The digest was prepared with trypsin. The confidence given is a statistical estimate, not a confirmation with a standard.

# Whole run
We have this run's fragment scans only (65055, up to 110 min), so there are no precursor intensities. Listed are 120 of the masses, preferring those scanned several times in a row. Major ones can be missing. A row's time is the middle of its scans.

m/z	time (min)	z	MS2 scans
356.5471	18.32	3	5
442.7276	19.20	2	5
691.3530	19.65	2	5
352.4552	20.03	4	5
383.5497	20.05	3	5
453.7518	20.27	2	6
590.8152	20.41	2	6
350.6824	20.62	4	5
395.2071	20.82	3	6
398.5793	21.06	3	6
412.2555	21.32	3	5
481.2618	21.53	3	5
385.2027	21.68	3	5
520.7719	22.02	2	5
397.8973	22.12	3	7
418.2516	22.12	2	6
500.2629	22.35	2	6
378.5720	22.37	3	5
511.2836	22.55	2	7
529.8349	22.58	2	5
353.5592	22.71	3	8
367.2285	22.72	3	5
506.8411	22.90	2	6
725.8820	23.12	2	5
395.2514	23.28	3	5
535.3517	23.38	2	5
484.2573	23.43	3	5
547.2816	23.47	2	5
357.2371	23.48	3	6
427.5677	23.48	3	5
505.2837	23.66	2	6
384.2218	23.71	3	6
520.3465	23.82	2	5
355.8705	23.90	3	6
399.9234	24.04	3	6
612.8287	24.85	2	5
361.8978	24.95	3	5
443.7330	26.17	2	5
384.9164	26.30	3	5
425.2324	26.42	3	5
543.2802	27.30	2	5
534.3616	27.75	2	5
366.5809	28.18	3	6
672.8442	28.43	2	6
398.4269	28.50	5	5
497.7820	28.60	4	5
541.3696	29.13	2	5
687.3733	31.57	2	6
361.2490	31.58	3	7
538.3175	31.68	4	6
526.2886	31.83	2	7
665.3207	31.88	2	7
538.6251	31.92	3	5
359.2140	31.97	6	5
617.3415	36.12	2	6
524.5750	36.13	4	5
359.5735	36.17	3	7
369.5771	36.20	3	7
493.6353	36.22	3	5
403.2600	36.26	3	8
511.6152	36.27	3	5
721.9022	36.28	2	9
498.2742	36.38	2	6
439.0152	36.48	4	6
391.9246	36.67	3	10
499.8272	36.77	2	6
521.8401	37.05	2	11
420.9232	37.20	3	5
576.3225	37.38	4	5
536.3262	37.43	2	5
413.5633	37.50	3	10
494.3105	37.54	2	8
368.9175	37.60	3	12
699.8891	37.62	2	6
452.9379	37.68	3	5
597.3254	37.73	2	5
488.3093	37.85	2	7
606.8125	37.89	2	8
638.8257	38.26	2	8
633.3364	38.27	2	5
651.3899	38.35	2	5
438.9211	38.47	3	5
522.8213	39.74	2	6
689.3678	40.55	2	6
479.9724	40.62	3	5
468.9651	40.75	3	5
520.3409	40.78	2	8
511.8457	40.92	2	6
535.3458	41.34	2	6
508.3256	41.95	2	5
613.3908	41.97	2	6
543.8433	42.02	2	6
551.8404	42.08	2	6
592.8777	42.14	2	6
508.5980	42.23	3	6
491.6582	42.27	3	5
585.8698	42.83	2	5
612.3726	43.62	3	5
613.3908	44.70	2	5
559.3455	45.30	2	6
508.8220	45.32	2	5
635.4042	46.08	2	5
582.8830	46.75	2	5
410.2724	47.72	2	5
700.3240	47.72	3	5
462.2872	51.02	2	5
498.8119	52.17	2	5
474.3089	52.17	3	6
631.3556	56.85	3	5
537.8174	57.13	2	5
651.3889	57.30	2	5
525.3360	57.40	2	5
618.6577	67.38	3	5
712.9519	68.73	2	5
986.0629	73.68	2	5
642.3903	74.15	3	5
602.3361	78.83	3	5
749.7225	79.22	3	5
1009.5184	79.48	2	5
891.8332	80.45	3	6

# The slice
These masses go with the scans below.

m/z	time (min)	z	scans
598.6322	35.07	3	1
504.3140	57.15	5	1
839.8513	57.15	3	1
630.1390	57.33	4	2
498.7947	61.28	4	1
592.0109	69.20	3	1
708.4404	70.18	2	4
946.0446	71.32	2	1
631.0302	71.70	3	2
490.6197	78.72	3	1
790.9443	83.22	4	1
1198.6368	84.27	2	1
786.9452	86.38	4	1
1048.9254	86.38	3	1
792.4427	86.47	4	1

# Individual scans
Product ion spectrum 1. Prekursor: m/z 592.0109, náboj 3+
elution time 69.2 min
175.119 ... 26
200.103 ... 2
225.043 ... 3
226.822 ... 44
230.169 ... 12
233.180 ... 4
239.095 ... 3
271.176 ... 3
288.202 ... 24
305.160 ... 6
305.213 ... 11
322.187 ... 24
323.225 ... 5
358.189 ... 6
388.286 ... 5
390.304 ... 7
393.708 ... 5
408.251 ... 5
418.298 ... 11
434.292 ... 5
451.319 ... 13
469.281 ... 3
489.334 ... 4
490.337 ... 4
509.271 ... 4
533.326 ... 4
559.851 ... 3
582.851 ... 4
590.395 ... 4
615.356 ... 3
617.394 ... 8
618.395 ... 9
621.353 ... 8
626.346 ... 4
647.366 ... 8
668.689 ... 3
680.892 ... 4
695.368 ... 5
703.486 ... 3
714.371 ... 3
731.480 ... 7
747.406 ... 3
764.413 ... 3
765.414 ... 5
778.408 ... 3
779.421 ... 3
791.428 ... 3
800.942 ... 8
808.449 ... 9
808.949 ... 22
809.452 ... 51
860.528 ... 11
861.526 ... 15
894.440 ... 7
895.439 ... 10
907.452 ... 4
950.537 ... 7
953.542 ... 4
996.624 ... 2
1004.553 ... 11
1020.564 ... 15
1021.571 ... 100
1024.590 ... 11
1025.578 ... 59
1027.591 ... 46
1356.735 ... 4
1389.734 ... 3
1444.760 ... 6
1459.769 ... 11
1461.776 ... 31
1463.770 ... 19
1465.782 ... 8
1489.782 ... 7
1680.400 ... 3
Sequence: [TMTpro]-IDNMEFLK[TMTpro]R
Estimated confidence: strong, 90%
Alternatives: nothing close
Marked peaks:
mz,ion
175.119,y1
305.213,intact tag
390.304,a1
418.298,b1
434.292,y4++
533.326,b2
590.395,y2-NH3
621.353,y7++
647.366,b3
778.408,b4
907.452,b5
996.624,y5
1356.735,y8

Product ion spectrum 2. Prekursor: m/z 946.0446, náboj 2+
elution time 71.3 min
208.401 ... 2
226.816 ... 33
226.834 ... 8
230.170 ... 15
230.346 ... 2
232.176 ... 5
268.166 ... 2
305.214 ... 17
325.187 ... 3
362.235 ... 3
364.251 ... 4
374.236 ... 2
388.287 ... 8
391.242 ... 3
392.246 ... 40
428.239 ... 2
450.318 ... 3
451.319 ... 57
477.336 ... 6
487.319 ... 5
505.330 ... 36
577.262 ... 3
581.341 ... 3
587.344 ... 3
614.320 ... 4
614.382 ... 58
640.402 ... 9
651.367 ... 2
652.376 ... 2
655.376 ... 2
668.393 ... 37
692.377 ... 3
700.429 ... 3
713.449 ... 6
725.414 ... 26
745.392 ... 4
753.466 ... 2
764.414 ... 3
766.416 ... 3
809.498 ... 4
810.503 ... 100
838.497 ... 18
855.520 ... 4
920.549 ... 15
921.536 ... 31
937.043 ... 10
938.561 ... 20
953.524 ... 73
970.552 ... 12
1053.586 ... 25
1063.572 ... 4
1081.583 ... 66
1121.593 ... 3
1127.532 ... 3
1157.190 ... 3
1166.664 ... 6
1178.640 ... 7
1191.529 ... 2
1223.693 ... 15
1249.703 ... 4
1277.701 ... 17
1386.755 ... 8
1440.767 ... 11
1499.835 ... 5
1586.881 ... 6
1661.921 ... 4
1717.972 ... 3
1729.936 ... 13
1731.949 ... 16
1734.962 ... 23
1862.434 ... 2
Sequence: [TMTpro]-SLYGLDQPVYK[TMTpro]
Estimated confidence: very strong, 99%
Alternatives: nothing close
Marked peaks:
mz,ion
305.214,intact tag
325.187,int QPV
364.251,a1
392.246,b1
451.319,y1
477.336,a2
487.319,b2-H2O
505.330,b2
614.382,y2
640.402,a3
668.393,b3
713.449,y3
725.414,b4
810.503,y4
838.497,b5
921.536,y5-NH3
937.043,p-H2O++
938.561,y5
953.524,b6
1053.586,y6
1063.572,b7-H2O
1081.583,b7
1166.664,y7
1178.640,b8
1223.693,y8
1249.703,a9
1277.701,b9
1386.755,y9
1440.767,b10
1499.835,y10

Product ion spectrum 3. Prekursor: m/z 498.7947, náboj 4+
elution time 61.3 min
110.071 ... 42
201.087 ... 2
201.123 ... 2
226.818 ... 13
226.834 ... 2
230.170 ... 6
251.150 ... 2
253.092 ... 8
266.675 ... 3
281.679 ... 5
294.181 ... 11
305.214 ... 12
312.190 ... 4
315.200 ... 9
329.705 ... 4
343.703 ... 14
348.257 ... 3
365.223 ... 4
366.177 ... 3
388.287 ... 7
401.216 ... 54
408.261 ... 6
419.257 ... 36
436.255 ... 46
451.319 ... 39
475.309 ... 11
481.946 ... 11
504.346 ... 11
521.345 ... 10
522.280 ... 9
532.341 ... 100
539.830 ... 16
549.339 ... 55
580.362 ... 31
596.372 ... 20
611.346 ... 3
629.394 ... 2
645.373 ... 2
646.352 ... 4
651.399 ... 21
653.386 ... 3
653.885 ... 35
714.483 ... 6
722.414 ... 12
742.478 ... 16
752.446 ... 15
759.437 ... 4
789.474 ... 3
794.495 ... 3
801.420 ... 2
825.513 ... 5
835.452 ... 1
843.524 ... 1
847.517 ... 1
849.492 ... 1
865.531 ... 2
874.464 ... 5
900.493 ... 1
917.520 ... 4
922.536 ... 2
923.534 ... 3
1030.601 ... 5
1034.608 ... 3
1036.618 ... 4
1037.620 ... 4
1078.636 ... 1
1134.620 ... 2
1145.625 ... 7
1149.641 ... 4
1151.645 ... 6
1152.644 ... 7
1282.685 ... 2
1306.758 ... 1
Sequence: [TMTpro]-MIHDLEATGIRK[TMTpro]
Estimated confidence: very strong, 99%
Alternatives: nothing close
Marked peaks:
mz,ion
110.071,imm(H)
201.087,int EA
251.150,int IH
253.092,int HD
305.214,intact tag
343.703,b3++
366.177,int IHD
401.216,b4++
408.261,a1
436.255,b1
451.319,y1
475.309,y6++
481.946,y10+++
521.345,a2
522.280,b6++
539.830,y7++
549.339,b2
596.372,y8++
645.373,y9-NH3++
653.885,y9++
722.414,y10++
801.420,b4
1306.758,y9
Probably mixed in: [TMTpro]-NLPLTAEK[TMTpro] [z=3] - b2 532.341, y2 580.362, b3 629.394, y3 651.399, b4 742.478, y4 752.446, b5 843.524, y5 865.531

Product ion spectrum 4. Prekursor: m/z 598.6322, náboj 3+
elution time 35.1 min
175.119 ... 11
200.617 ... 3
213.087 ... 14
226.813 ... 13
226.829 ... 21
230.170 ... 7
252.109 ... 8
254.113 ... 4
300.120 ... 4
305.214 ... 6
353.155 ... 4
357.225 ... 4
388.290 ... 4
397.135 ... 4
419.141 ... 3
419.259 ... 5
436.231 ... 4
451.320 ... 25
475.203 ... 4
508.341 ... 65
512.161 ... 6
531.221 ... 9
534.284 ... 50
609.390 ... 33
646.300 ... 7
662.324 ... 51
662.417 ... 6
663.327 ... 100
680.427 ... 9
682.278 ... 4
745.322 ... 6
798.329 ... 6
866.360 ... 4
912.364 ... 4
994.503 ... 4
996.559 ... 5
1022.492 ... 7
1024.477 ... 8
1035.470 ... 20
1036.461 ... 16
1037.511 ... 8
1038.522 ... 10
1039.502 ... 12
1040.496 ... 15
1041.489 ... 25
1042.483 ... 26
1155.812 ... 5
Sequence: [Acetyl]-STSDDIHNTTATGK[TMTpro]
Estimated confidence: strong, 90%
Alternatives: nothing close
Marked peaks:
mz,ion
213.087,b2-H2O
300.120,b3-H2O
305.214,intact tag
353.155,int HNT
419.141,int TSDD
451.320,y1
508.341,y2
609.390,y3
662.417,y4-H2O
680.427,y4
798.329,b7
912.364,b8
996.559,y7

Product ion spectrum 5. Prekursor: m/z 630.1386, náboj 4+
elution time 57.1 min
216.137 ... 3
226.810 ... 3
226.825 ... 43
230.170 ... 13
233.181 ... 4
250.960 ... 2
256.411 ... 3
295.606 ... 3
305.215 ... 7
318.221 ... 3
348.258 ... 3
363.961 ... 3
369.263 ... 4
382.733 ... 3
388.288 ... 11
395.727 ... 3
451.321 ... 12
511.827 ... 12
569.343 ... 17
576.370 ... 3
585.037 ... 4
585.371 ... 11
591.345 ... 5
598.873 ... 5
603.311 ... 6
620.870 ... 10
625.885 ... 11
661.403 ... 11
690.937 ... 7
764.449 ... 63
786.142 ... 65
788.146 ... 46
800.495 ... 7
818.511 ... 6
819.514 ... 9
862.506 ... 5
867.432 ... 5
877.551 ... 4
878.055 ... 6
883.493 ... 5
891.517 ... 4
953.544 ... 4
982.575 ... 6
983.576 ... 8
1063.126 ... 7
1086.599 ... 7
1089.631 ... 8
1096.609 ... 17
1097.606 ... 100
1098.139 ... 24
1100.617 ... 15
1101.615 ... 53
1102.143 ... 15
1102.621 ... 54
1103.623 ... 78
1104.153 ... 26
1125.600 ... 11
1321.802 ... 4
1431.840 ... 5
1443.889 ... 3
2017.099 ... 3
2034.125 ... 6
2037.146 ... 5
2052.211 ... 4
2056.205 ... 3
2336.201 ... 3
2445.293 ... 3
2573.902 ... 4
Sequence: [TMTpro]-K[TMTpro]GLDDLAK[TMTpro]PSEK[TMTpro]
Estimated confidence: very strong, 99%
Alternatives: nothing close
Marked peaks:
mz,ion
305.215,intact tag
369.263,b1++
382.733,y4++
451.321,y1
511.827,b4++
569.343,b5++
585.371,b8+++
598.873,y5++
625.885,b6++
661.403,b7++
690.937,y7++
764.449,y4
862.506,y10++
877.551,b8++
878.055,b8++ iso1
1321.802,b7

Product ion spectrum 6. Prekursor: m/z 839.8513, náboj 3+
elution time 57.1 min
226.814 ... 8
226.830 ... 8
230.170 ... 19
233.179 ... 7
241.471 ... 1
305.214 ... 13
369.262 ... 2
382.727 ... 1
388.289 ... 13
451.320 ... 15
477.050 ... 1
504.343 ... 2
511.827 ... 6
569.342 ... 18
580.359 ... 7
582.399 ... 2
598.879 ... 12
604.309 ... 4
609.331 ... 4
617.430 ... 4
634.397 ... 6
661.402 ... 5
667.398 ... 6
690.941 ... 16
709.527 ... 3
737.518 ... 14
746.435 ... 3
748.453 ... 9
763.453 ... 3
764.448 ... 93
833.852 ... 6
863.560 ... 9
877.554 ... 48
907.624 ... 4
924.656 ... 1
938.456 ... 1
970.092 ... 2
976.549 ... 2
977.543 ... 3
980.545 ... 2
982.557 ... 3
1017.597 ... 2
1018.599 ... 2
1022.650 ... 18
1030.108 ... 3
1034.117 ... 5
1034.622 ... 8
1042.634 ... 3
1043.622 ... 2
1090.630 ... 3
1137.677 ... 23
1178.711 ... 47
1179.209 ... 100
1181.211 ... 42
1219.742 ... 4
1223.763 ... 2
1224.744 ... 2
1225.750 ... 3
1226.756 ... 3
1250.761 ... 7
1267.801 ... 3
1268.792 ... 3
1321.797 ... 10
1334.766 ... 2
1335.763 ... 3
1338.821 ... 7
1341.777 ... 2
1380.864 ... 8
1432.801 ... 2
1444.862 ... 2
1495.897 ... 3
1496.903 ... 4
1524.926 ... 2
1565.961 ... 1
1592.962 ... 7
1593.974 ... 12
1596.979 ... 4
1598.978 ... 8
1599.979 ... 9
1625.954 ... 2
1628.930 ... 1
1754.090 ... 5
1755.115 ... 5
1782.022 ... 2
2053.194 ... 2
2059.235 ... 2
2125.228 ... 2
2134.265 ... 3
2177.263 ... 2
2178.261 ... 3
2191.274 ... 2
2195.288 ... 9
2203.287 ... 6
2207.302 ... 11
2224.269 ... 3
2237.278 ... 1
Same neutral mass as scan 5, in a different charge state and at about the same time. Shared peaks include that scan's b7, b7++, b8++, y1, y4, y4++, y5++ and y7++.
Sequence: [TMTpro]-K[TMTpro]GLDDLAK[TMTpro]PSEK[TMTpro]
Estimated confidence: very strong, 99%
Alternatives: nothing close
Marked peaks:
mz,ion
305.214,intact tag
369.262,b1++
382.727,y4++
451.320,y1
504.343,int AK[TMTpro]
511.827,b4++
569.342,b5++
580.359,y2
598.879,y5++
617.430,int LAK[TMTpro]
634.397,y6++
661.402,b7++
667.398,y3
690.941,y7++
709.527,a1
737.518,b1
746.435,y4-H2O
748.453,y8++
764.448,y4
833.852,p-H2O+++
877.554,b8++
907.624,b3
1022.650,b4
1034.117,b11++
1034.622,b11++ iso1
1137.677,b5
1250.761,b6
1321.797,b7
1380.864,y7
1495.897,y8
1496.903,y8 iso1
1754.090,b8

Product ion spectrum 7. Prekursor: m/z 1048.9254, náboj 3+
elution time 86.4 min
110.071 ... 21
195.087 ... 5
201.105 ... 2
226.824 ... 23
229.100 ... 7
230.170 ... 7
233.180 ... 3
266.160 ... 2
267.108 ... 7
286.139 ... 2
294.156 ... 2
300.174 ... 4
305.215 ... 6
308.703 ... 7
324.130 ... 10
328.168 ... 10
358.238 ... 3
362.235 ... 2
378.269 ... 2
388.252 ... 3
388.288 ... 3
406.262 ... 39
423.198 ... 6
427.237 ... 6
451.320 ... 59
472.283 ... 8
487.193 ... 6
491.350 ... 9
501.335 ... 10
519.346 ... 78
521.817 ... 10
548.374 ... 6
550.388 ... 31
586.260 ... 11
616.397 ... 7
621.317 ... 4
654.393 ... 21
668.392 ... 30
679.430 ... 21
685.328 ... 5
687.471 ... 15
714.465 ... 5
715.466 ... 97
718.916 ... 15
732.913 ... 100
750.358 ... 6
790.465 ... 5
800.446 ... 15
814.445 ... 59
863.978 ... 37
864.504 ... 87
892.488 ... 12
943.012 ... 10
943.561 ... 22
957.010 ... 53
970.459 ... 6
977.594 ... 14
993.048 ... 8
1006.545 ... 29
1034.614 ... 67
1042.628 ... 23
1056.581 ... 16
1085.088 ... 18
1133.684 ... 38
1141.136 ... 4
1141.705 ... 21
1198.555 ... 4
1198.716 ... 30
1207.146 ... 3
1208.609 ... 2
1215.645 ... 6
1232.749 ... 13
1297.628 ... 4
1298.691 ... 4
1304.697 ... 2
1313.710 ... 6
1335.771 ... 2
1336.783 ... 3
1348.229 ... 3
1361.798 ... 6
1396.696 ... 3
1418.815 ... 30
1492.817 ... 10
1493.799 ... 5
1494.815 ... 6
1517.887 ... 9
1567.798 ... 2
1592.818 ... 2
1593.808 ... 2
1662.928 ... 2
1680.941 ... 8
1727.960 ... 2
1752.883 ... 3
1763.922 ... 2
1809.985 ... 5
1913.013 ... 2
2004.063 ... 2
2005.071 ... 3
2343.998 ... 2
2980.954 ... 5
Sequence: [TMTpro]-TIPVPMVVGHEYVGEVVGIGQEVK[TMTpro]
Estimated confidence: very strong, 99%
Alternatives: nothing close
Marked peaks:
mz,ion
110.071,imm(H)
195.087,int GH
201.105,int PM-CO
229.100,int PM
267.108,int HE
286.139,int VGE
294.156,int VGH
305.215,intact tag
324.130,int GHE
328.168,int VPM
378.269,a1
406.262,b1
423.198,int VGHE
427.237,int VPMV
451.320,y1
487.193,int GHEY
491.350,a2
501.335,b2-H2O
519.346,b2
550.388,y2
616.397,b3
621.317,int PMVVGH
668.392,b10++
679.430,y3
687.471,a4
715.466,b4
732.913,b11++
790.465,y4-NH3
814.445,b12++
863.978,b13++
864.504,y5
892.488,b14++
943.561,b6
957.010,b15++
977.594,y6
1006.545,b16++
1034.614,y7
1042.628,b7
1133.684,y8
1141.136,b19++
1141.705,b8
1198.716,b9
1207.146,y20-NH3++
1215.645,y20++
1232.749,y9
1304.697,y22-H2O++
1313.710,y22++
1335.771,b10
1336.783,b10 iso1
1361.798,y10
1418.815,y11
1517.887,y12
1662.928,y13-H2O
1680.941,y13
1809.985,y14
1913.013,b15
2004.063,y16
2005.071,y16 iso1

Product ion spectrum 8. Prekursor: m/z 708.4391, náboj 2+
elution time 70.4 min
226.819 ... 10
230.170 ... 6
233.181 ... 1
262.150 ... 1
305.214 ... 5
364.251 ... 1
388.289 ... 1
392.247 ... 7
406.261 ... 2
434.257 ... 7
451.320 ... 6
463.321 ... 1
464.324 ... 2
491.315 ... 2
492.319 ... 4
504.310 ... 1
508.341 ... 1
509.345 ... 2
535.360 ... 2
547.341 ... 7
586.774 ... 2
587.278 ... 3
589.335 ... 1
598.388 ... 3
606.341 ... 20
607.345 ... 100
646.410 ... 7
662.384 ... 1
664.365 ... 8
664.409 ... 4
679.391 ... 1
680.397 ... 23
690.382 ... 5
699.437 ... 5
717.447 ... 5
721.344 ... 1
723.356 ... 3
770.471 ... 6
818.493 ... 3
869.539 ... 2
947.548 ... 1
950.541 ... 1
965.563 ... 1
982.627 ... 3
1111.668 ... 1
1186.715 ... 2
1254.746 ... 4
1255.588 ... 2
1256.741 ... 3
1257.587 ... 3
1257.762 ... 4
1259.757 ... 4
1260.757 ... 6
Sequence: [TMTpro]-ELVATFK[TMTpro]
Estimated confidence: very strong, 99%
Alternatives: nothing close
Marked peaks:
mz,ion
305.214,intact tag
406.261,a1
434.257,b1
451.320,y1
547.341,b2
598.388,y2
646.410,b3
699.437,y3
717.447,b4
770.471,y4
818.493,b5
869.539,y5
947.548,b6-H2O
965.563,b6
982.627,y6

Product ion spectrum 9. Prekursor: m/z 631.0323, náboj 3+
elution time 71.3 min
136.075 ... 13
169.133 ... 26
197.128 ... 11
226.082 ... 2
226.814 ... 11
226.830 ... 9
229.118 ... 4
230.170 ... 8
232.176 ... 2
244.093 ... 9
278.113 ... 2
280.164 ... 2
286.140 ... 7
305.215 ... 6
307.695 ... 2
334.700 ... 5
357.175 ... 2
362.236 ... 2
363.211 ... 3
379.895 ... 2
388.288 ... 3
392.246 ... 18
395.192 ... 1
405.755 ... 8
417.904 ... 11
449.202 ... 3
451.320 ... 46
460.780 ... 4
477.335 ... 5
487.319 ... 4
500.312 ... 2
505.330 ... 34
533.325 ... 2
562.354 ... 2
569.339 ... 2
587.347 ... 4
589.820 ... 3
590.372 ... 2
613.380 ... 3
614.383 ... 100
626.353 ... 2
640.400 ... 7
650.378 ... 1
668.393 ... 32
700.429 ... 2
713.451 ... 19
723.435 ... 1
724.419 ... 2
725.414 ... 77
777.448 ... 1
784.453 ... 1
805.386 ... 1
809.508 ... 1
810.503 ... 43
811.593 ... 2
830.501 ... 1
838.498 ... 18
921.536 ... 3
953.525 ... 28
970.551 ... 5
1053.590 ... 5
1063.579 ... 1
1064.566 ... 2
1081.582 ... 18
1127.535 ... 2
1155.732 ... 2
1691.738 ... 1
The same neutral mass as scan 2, at another charge and at about the same time. Shared peaks include that scan's b5, b6, b7, y1, y2, y3, y4 and y6.
Sequence: [TMTpro]-SLYGLDQPVYK[TMTpro]
Estimated confidence: very strong, 99%
Alternatives: nothing close
Marked peaks:
mz,ion
136.075,imm(Y)
169.133,int PV-CO
197.128,int PV
229.118,int LD
244.093,int DQ
286.140,int GLD
305.215,intact tag
307.695,y2++
357.175,int LDQ
392.246,b1
405.755,y4++
449.202,int YGLD
451.320,y1
477.335,a2
487.319,b2-H2O
505.330,b2
614.383,y2
640.400,a3
650.378,b3-H2O
668.393,b3
713.451,y3
725.414,b4
810.503,y4
838.498,b5
921.536,y5-NH3
953.525,b6
1053.590,y6
1063.579,b7-H2O
1064.566,b7-NH3
1081.582,b7

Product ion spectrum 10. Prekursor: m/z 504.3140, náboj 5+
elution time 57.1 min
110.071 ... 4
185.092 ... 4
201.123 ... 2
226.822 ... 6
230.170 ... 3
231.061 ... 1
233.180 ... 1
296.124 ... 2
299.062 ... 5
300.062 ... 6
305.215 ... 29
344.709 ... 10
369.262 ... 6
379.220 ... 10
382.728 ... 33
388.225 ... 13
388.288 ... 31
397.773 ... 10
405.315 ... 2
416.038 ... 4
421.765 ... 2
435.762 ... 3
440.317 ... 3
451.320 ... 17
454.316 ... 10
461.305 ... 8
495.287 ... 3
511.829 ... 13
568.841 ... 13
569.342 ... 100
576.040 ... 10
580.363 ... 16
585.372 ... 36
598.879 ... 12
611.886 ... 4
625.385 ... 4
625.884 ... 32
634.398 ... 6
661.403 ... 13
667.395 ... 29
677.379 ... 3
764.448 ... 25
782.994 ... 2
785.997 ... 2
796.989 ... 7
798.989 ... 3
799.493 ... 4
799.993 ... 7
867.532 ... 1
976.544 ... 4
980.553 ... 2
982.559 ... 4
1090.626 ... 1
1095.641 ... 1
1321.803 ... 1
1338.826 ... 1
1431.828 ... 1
The same neutral mass as scan 6, in a different charge state and at about the same time. The peaks in common include scan 6's b7++, y1, y2, y3, y4, y4++, y5++ and y6++.
Sequence: [TMTpro]-K[TMTpro]GLDDLAK[TMTpro]PSEK[TMTpro]
Estimated confidence: very strong, 99%
Alternatives: nothing close
Marked peaks:
mz,ion
185.092,int PS
231.061,int DD
305.215,intact tag
369.262,b1++
382.728,y4++
397.773,b2++
451.320,y1
454.316,b3++
511.829,b4++
569.342,b5++
580.363,y2
585.372,b8+++
598.879,y5++
625.884,b6++
634.398,y6++
661.403,b7++
667.395,y3
764.448,y4
1321.803,b7

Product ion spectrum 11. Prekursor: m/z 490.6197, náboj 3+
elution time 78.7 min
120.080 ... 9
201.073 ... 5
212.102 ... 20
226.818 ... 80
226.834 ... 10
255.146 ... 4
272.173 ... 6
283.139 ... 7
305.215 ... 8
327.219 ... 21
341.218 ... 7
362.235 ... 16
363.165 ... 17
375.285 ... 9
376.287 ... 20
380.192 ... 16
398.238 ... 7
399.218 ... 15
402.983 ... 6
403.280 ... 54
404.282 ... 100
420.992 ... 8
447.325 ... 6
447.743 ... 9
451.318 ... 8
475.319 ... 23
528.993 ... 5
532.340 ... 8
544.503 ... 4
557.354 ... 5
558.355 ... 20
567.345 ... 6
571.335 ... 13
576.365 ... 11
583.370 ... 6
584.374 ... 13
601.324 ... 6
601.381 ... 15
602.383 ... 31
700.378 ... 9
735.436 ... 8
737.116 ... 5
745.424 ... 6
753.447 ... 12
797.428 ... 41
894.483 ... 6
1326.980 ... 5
Sequence: [TMTpro]-GLTPPELWPR
Estimated confidence: very strong, 99%
Alternatives: nothing close
Marked peaks:
mz,ion
255.146,y2-NH3
272.173,y2
305.215,intact tag
362.235,b1
399.218,y6++
447.325,a2
447.743,y7++
475.319,b2
558.355,b3-H2O
571.335,y4
576.365,b3
700.378,y5
797.428,y6
894.483,y7

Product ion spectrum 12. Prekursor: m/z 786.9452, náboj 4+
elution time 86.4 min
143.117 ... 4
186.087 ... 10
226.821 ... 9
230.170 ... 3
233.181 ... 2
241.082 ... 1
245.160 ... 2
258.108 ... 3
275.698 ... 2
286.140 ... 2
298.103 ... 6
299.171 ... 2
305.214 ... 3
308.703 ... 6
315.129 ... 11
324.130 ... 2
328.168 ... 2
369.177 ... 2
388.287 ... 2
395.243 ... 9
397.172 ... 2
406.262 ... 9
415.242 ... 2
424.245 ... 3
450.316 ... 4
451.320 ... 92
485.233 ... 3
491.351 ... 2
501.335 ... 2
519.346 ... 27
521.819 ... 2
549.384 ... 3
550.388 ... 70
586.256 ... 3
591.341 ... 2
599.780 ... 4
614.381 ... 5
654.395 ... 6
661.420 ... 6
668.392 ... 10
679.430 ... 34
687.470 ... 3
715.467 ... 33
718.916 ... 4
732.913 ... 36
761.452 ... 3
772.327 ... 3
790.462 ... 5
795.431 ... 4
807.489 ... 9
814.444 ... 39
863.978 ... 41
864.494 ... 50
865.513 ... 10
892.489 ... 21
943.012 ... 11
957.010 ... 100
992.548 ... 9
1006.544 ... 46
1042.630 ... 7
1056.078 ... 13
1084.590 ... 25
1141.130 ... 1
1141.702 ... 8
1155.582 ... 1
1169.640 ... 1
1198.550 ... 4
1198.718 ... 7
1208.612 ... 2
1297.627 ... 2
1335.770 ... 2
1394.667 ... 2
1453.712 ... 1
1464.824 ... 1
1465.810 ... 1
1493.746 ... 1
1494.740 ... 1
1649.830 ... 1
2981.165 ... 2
The same neutral mass as scan 7, in a different charge state and at about the same time. Shared peaks include scan 7's b13++, b14++, b15++, b16++, b19++, y1, y2 and y3.
Sequence: [TMTpro]-TIPVPMVVGHEYVGEVVGIGQEVK[TMTpro]
Estimated confidence: very strong, 99%
Alternatives: nothing close
Marked peaks:
mz,ion
186.087,int GQ
258.108,int QE
275.698,y2++
286.140,int VGE
299.171,int IGQ
305.214,intact tag
315.129,int GQE
324.130,int GHE
328.168,int VPM
395.243,y4-H2O++
406.262,b1
424.245,y5-NH3++
451.320,y1
491.351,a2
501.335,b2-H2O
519.346,b2
550.388,y2
661.420,y3-H2O
668.392,b10++
679.430,y3
687.470,a4
715.467,b4
732.913,b11++
790.462,y4-NH3
807.489,y4
814.444,b12++
863.978,b13++
892.489,b14++
957.010,b15++
1006.544,b16++
1042.630,b7
1056.078,b17++
1084.590,b18++
1141.130,b19++
1141.702,b8
1169.640,b20++
1198.718,b9
1335.770,b10
1464.824,b11

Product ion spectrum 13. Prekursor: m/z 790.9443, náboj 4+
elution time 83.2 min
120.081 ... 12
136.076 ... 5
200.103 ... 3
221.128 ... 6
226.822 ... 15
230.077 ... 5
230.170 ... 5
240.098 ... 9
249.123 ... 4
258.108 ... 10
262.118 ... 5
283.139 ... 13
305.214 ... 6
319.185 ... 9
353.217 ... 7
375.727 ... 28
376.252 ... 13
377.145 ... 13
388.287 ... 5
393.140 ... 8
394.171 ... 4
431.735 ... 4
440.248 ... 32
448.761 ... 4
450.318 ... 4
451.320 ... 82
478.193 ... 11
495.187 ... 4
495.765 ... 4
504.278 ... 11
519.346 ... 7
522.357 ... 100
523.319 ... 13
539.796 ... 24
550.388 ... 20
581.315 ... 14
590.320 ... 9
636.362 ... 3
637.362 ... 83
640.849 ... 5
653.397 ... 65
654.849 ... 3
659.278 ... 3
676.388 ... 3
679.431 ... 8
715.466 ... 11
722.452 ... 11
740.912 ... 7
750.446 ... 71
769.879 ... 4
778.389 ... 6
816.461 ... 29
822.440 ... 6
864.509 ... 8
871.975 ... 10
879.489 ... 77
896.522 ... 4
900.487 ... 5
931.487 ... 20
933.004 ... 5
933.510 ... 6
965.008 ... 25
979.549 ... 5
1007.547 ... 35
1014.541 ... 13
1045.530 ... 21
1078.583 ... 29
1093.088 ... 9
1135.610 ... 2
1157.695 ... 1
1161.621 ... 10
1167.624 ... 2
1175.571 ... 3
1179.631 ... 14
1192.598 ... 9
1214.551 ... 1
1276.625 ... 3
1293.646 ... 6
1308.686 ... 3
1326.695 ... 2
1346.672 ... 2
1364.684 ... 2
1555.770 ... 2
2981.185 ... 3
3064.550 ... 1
Against scan 7, this peptide measures about 15.99 Da heavier. The peaks in common include that scan's b2, b4, y1, y2, y3 and y5. Moved by the same mass, divided by the ion's charge: that scan's b8 to 1157.695, b10++ to 676.388, b11++ to 740.912, b12++ to 822.440, b13++ to 871.975.
Sequence: [TMTpro]-TIPVPM[Oxidation]VVGHEYVGEVVGIGQEVK[TMTpro]
Estimated confidence: very strong, 99%
Alternatives: nothing close
Marked peaks:
mz,ion
136.076,imm(Y)
305.214,intact tag
451.320,y1
519.346,b2
550.388,y2
676.388,b10++
679.431,y3
715.466,b4
740.912,b11++
750.446,y12-H2O++
822.440,b12++
864.509,y5
871.975,b13++
900.487,b14++
965.008,b15++
1014.541,b16++
1093.088,y18-NH3++
1157.695,b8
Probably mixed in: [TMTpro]-AFNIEQATFNDYMAK[TMTpro] [z=3] - y2 522.357, b2 523.319, b3 637.362, y3 653.397, y4 816.461, b5 879.489, y5 931.487, b6 1007.547, y6 1045.530, b7 1078.583, b8 1179.631, y7 1192.598, y8 1293.646, b9 1326.695, y9 1364.684, b11 1555.770

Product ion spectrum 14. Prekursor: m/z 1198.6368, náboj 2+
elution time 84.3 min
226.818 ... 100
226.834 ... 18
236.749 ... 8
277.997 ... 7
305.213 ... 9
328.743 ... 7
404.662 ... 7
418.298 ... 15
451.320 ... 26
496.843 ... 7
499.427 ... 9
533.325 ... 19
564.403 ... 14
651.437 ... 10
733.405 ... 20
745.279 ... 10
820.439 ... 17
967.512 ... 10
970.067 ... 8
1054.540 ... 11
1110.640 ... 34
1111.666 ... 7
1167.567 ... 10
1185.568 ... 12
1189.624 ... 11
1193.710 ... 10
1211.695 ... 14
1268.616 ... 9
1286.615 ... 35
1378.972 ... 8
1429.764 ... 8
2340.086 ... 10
Sequence: [TMTpro]-IDAESFSMTPTFNSLK[TMTpro]
Estimated confidence: very strong, 99%
Alternatives: nothing close
Marked peaks:
mz,ion
305.213,intact tag
418.298,b1
451.320,y1
533.325,b2
564.403,y2
651.437,y3
733.405,b4
820.439,b5
967.512,b6
1054.540,b7
1110.640,y7
1167.567,b8-H2O
1185.568,b8
1189.624,p-H2O++
1211.695,y8
1268.616,b9-H2O
1286.615,b9
1429.764,y10

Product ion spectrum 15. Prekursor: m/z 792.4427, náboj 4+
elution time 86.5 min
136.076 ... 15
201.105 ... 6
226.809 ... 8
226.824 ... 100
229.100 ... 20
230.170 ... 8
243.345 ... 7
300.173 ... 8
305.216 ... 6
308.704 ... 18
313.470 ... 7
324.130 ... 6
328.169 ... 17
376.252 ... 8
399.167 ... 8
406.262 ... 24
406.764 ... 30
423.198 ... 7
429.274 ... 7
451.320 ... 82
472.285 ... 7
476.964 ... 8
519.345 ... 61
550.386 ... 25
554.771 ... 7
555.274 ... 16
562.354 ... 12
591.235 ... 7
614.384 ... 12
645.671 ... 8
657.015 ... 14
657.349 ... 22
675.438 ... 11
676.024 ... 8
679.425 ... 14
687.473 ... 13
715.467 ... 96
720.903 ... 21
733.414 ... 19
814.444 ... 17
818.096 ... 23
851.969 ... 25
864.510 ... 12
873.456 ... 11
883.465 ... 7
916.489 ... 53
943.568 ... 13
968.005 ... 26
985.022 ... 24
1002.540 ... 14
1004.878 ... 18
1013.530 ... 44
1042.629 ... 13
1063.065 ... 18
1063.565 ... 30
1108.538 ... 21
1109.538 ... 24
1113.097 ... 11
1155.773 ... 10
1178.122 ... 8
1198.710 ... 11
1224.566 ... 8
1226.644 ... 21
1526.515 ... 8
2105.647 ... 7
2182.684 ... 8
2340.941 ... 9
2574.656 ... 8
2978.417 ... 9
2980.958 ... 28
Relative to scan 7, the neutral mass is about 21.99 Da heavier. Shared peaks include that scan's b6, b7, b9, b12++, y1, y2, y3 and y5. Shifted by that mass, divided by the ion's charge: scan 7's b15++ to 968.005, y20++ to 1226.644.
Sequence: [TMTpro]-TIPVPMVVGHEYVGEVVGIGQEVK[TMTpro] and a sodium ion in place of a proton (+21.982 Da), position not fixed by the fragments
Estimated confidence: strong, 90%
Alternatives: nothing close
Marked peaks:
mz,ion
136.076,imm(Y)
201.105,int PM-CO
229.100,int PM
305.216,intact tag
324.130,int GHE
328.169,int VPM
406.262,b1
423.198,int VGHE
451.320,y1
519.345,b2
550.386,y2
657.015,y15+++
657.349,y15+++ iso1
676.024,y16+++
679.425,y3
687.473,a4
715.467,b4
720.903,y11++
814.444,b12++
818.096,y20+++
851.969,y13++
864.510,y5
883.465,y22+++
916.489,y14++
943.568,b6
968.005,b15++
985.022,y15++
1013.530,y16++
1042.629,b7
1063.065,y17++
1063.565,y17++ iso1
1178.122,y19++
1198.710,b9
1226.644,y20++

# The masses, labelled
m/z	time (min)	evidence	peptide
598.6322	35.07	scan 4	[Acetyl]-STSDDIHNTTATGK[TMTpro]
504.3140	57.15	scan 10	[TMTpro]-K[TMTpro]GLDDLAK[TMTpro]PSEK[TMTpro]
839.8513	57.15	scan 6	[TMTpro]-K[TMTpro]GLDDLAK[TMTpro]PSEK[TMTpro]
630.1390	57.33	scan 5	[TMTpro]-K[TMTpro]GLDDLAK[TMTpro]PSEK[TMTpro]
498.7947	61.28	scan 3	[TMTpro]-MIHDLEATGIRK[TMTpro]
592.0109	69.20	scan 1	[TMTpro]-IDNMEFLK[TMTpro]R
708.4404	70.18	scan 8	[TMTpro]-ELVATFK[TMTpro]
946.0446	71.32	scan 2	[TMTpro]-SLYGLDQPVYK[TMTpro]
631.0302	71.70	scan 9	[TMTpro]-SLYGLDQPVYK[TMTpro]
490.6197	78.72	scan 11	[TMTpro]-GLTPPELWPR
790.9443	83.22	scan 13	[TMTpro]-TIPVPM[Oxidation]VVGHEYVGEVVGIGQEVK[TMTpro]
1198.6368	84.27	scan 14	[TMTpro]-IDAESFSMTPTFNSLK[TMTpro]
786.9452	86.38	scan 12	[TMTpro]-TIPVPMVVGHEYVGEVVGIGQEVK[TMTpro]
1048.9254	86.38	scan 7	[TMTpro]-TIPVPMVVGHEYVGEVVGIGQEVK[TMTpro]
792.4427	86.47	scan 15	[TMTpro]-TIPVPMVVGHEYVGEVVGIGQEVK[TMTpro] + a sodium ion in place of a proton (+21.982 Da) (site open)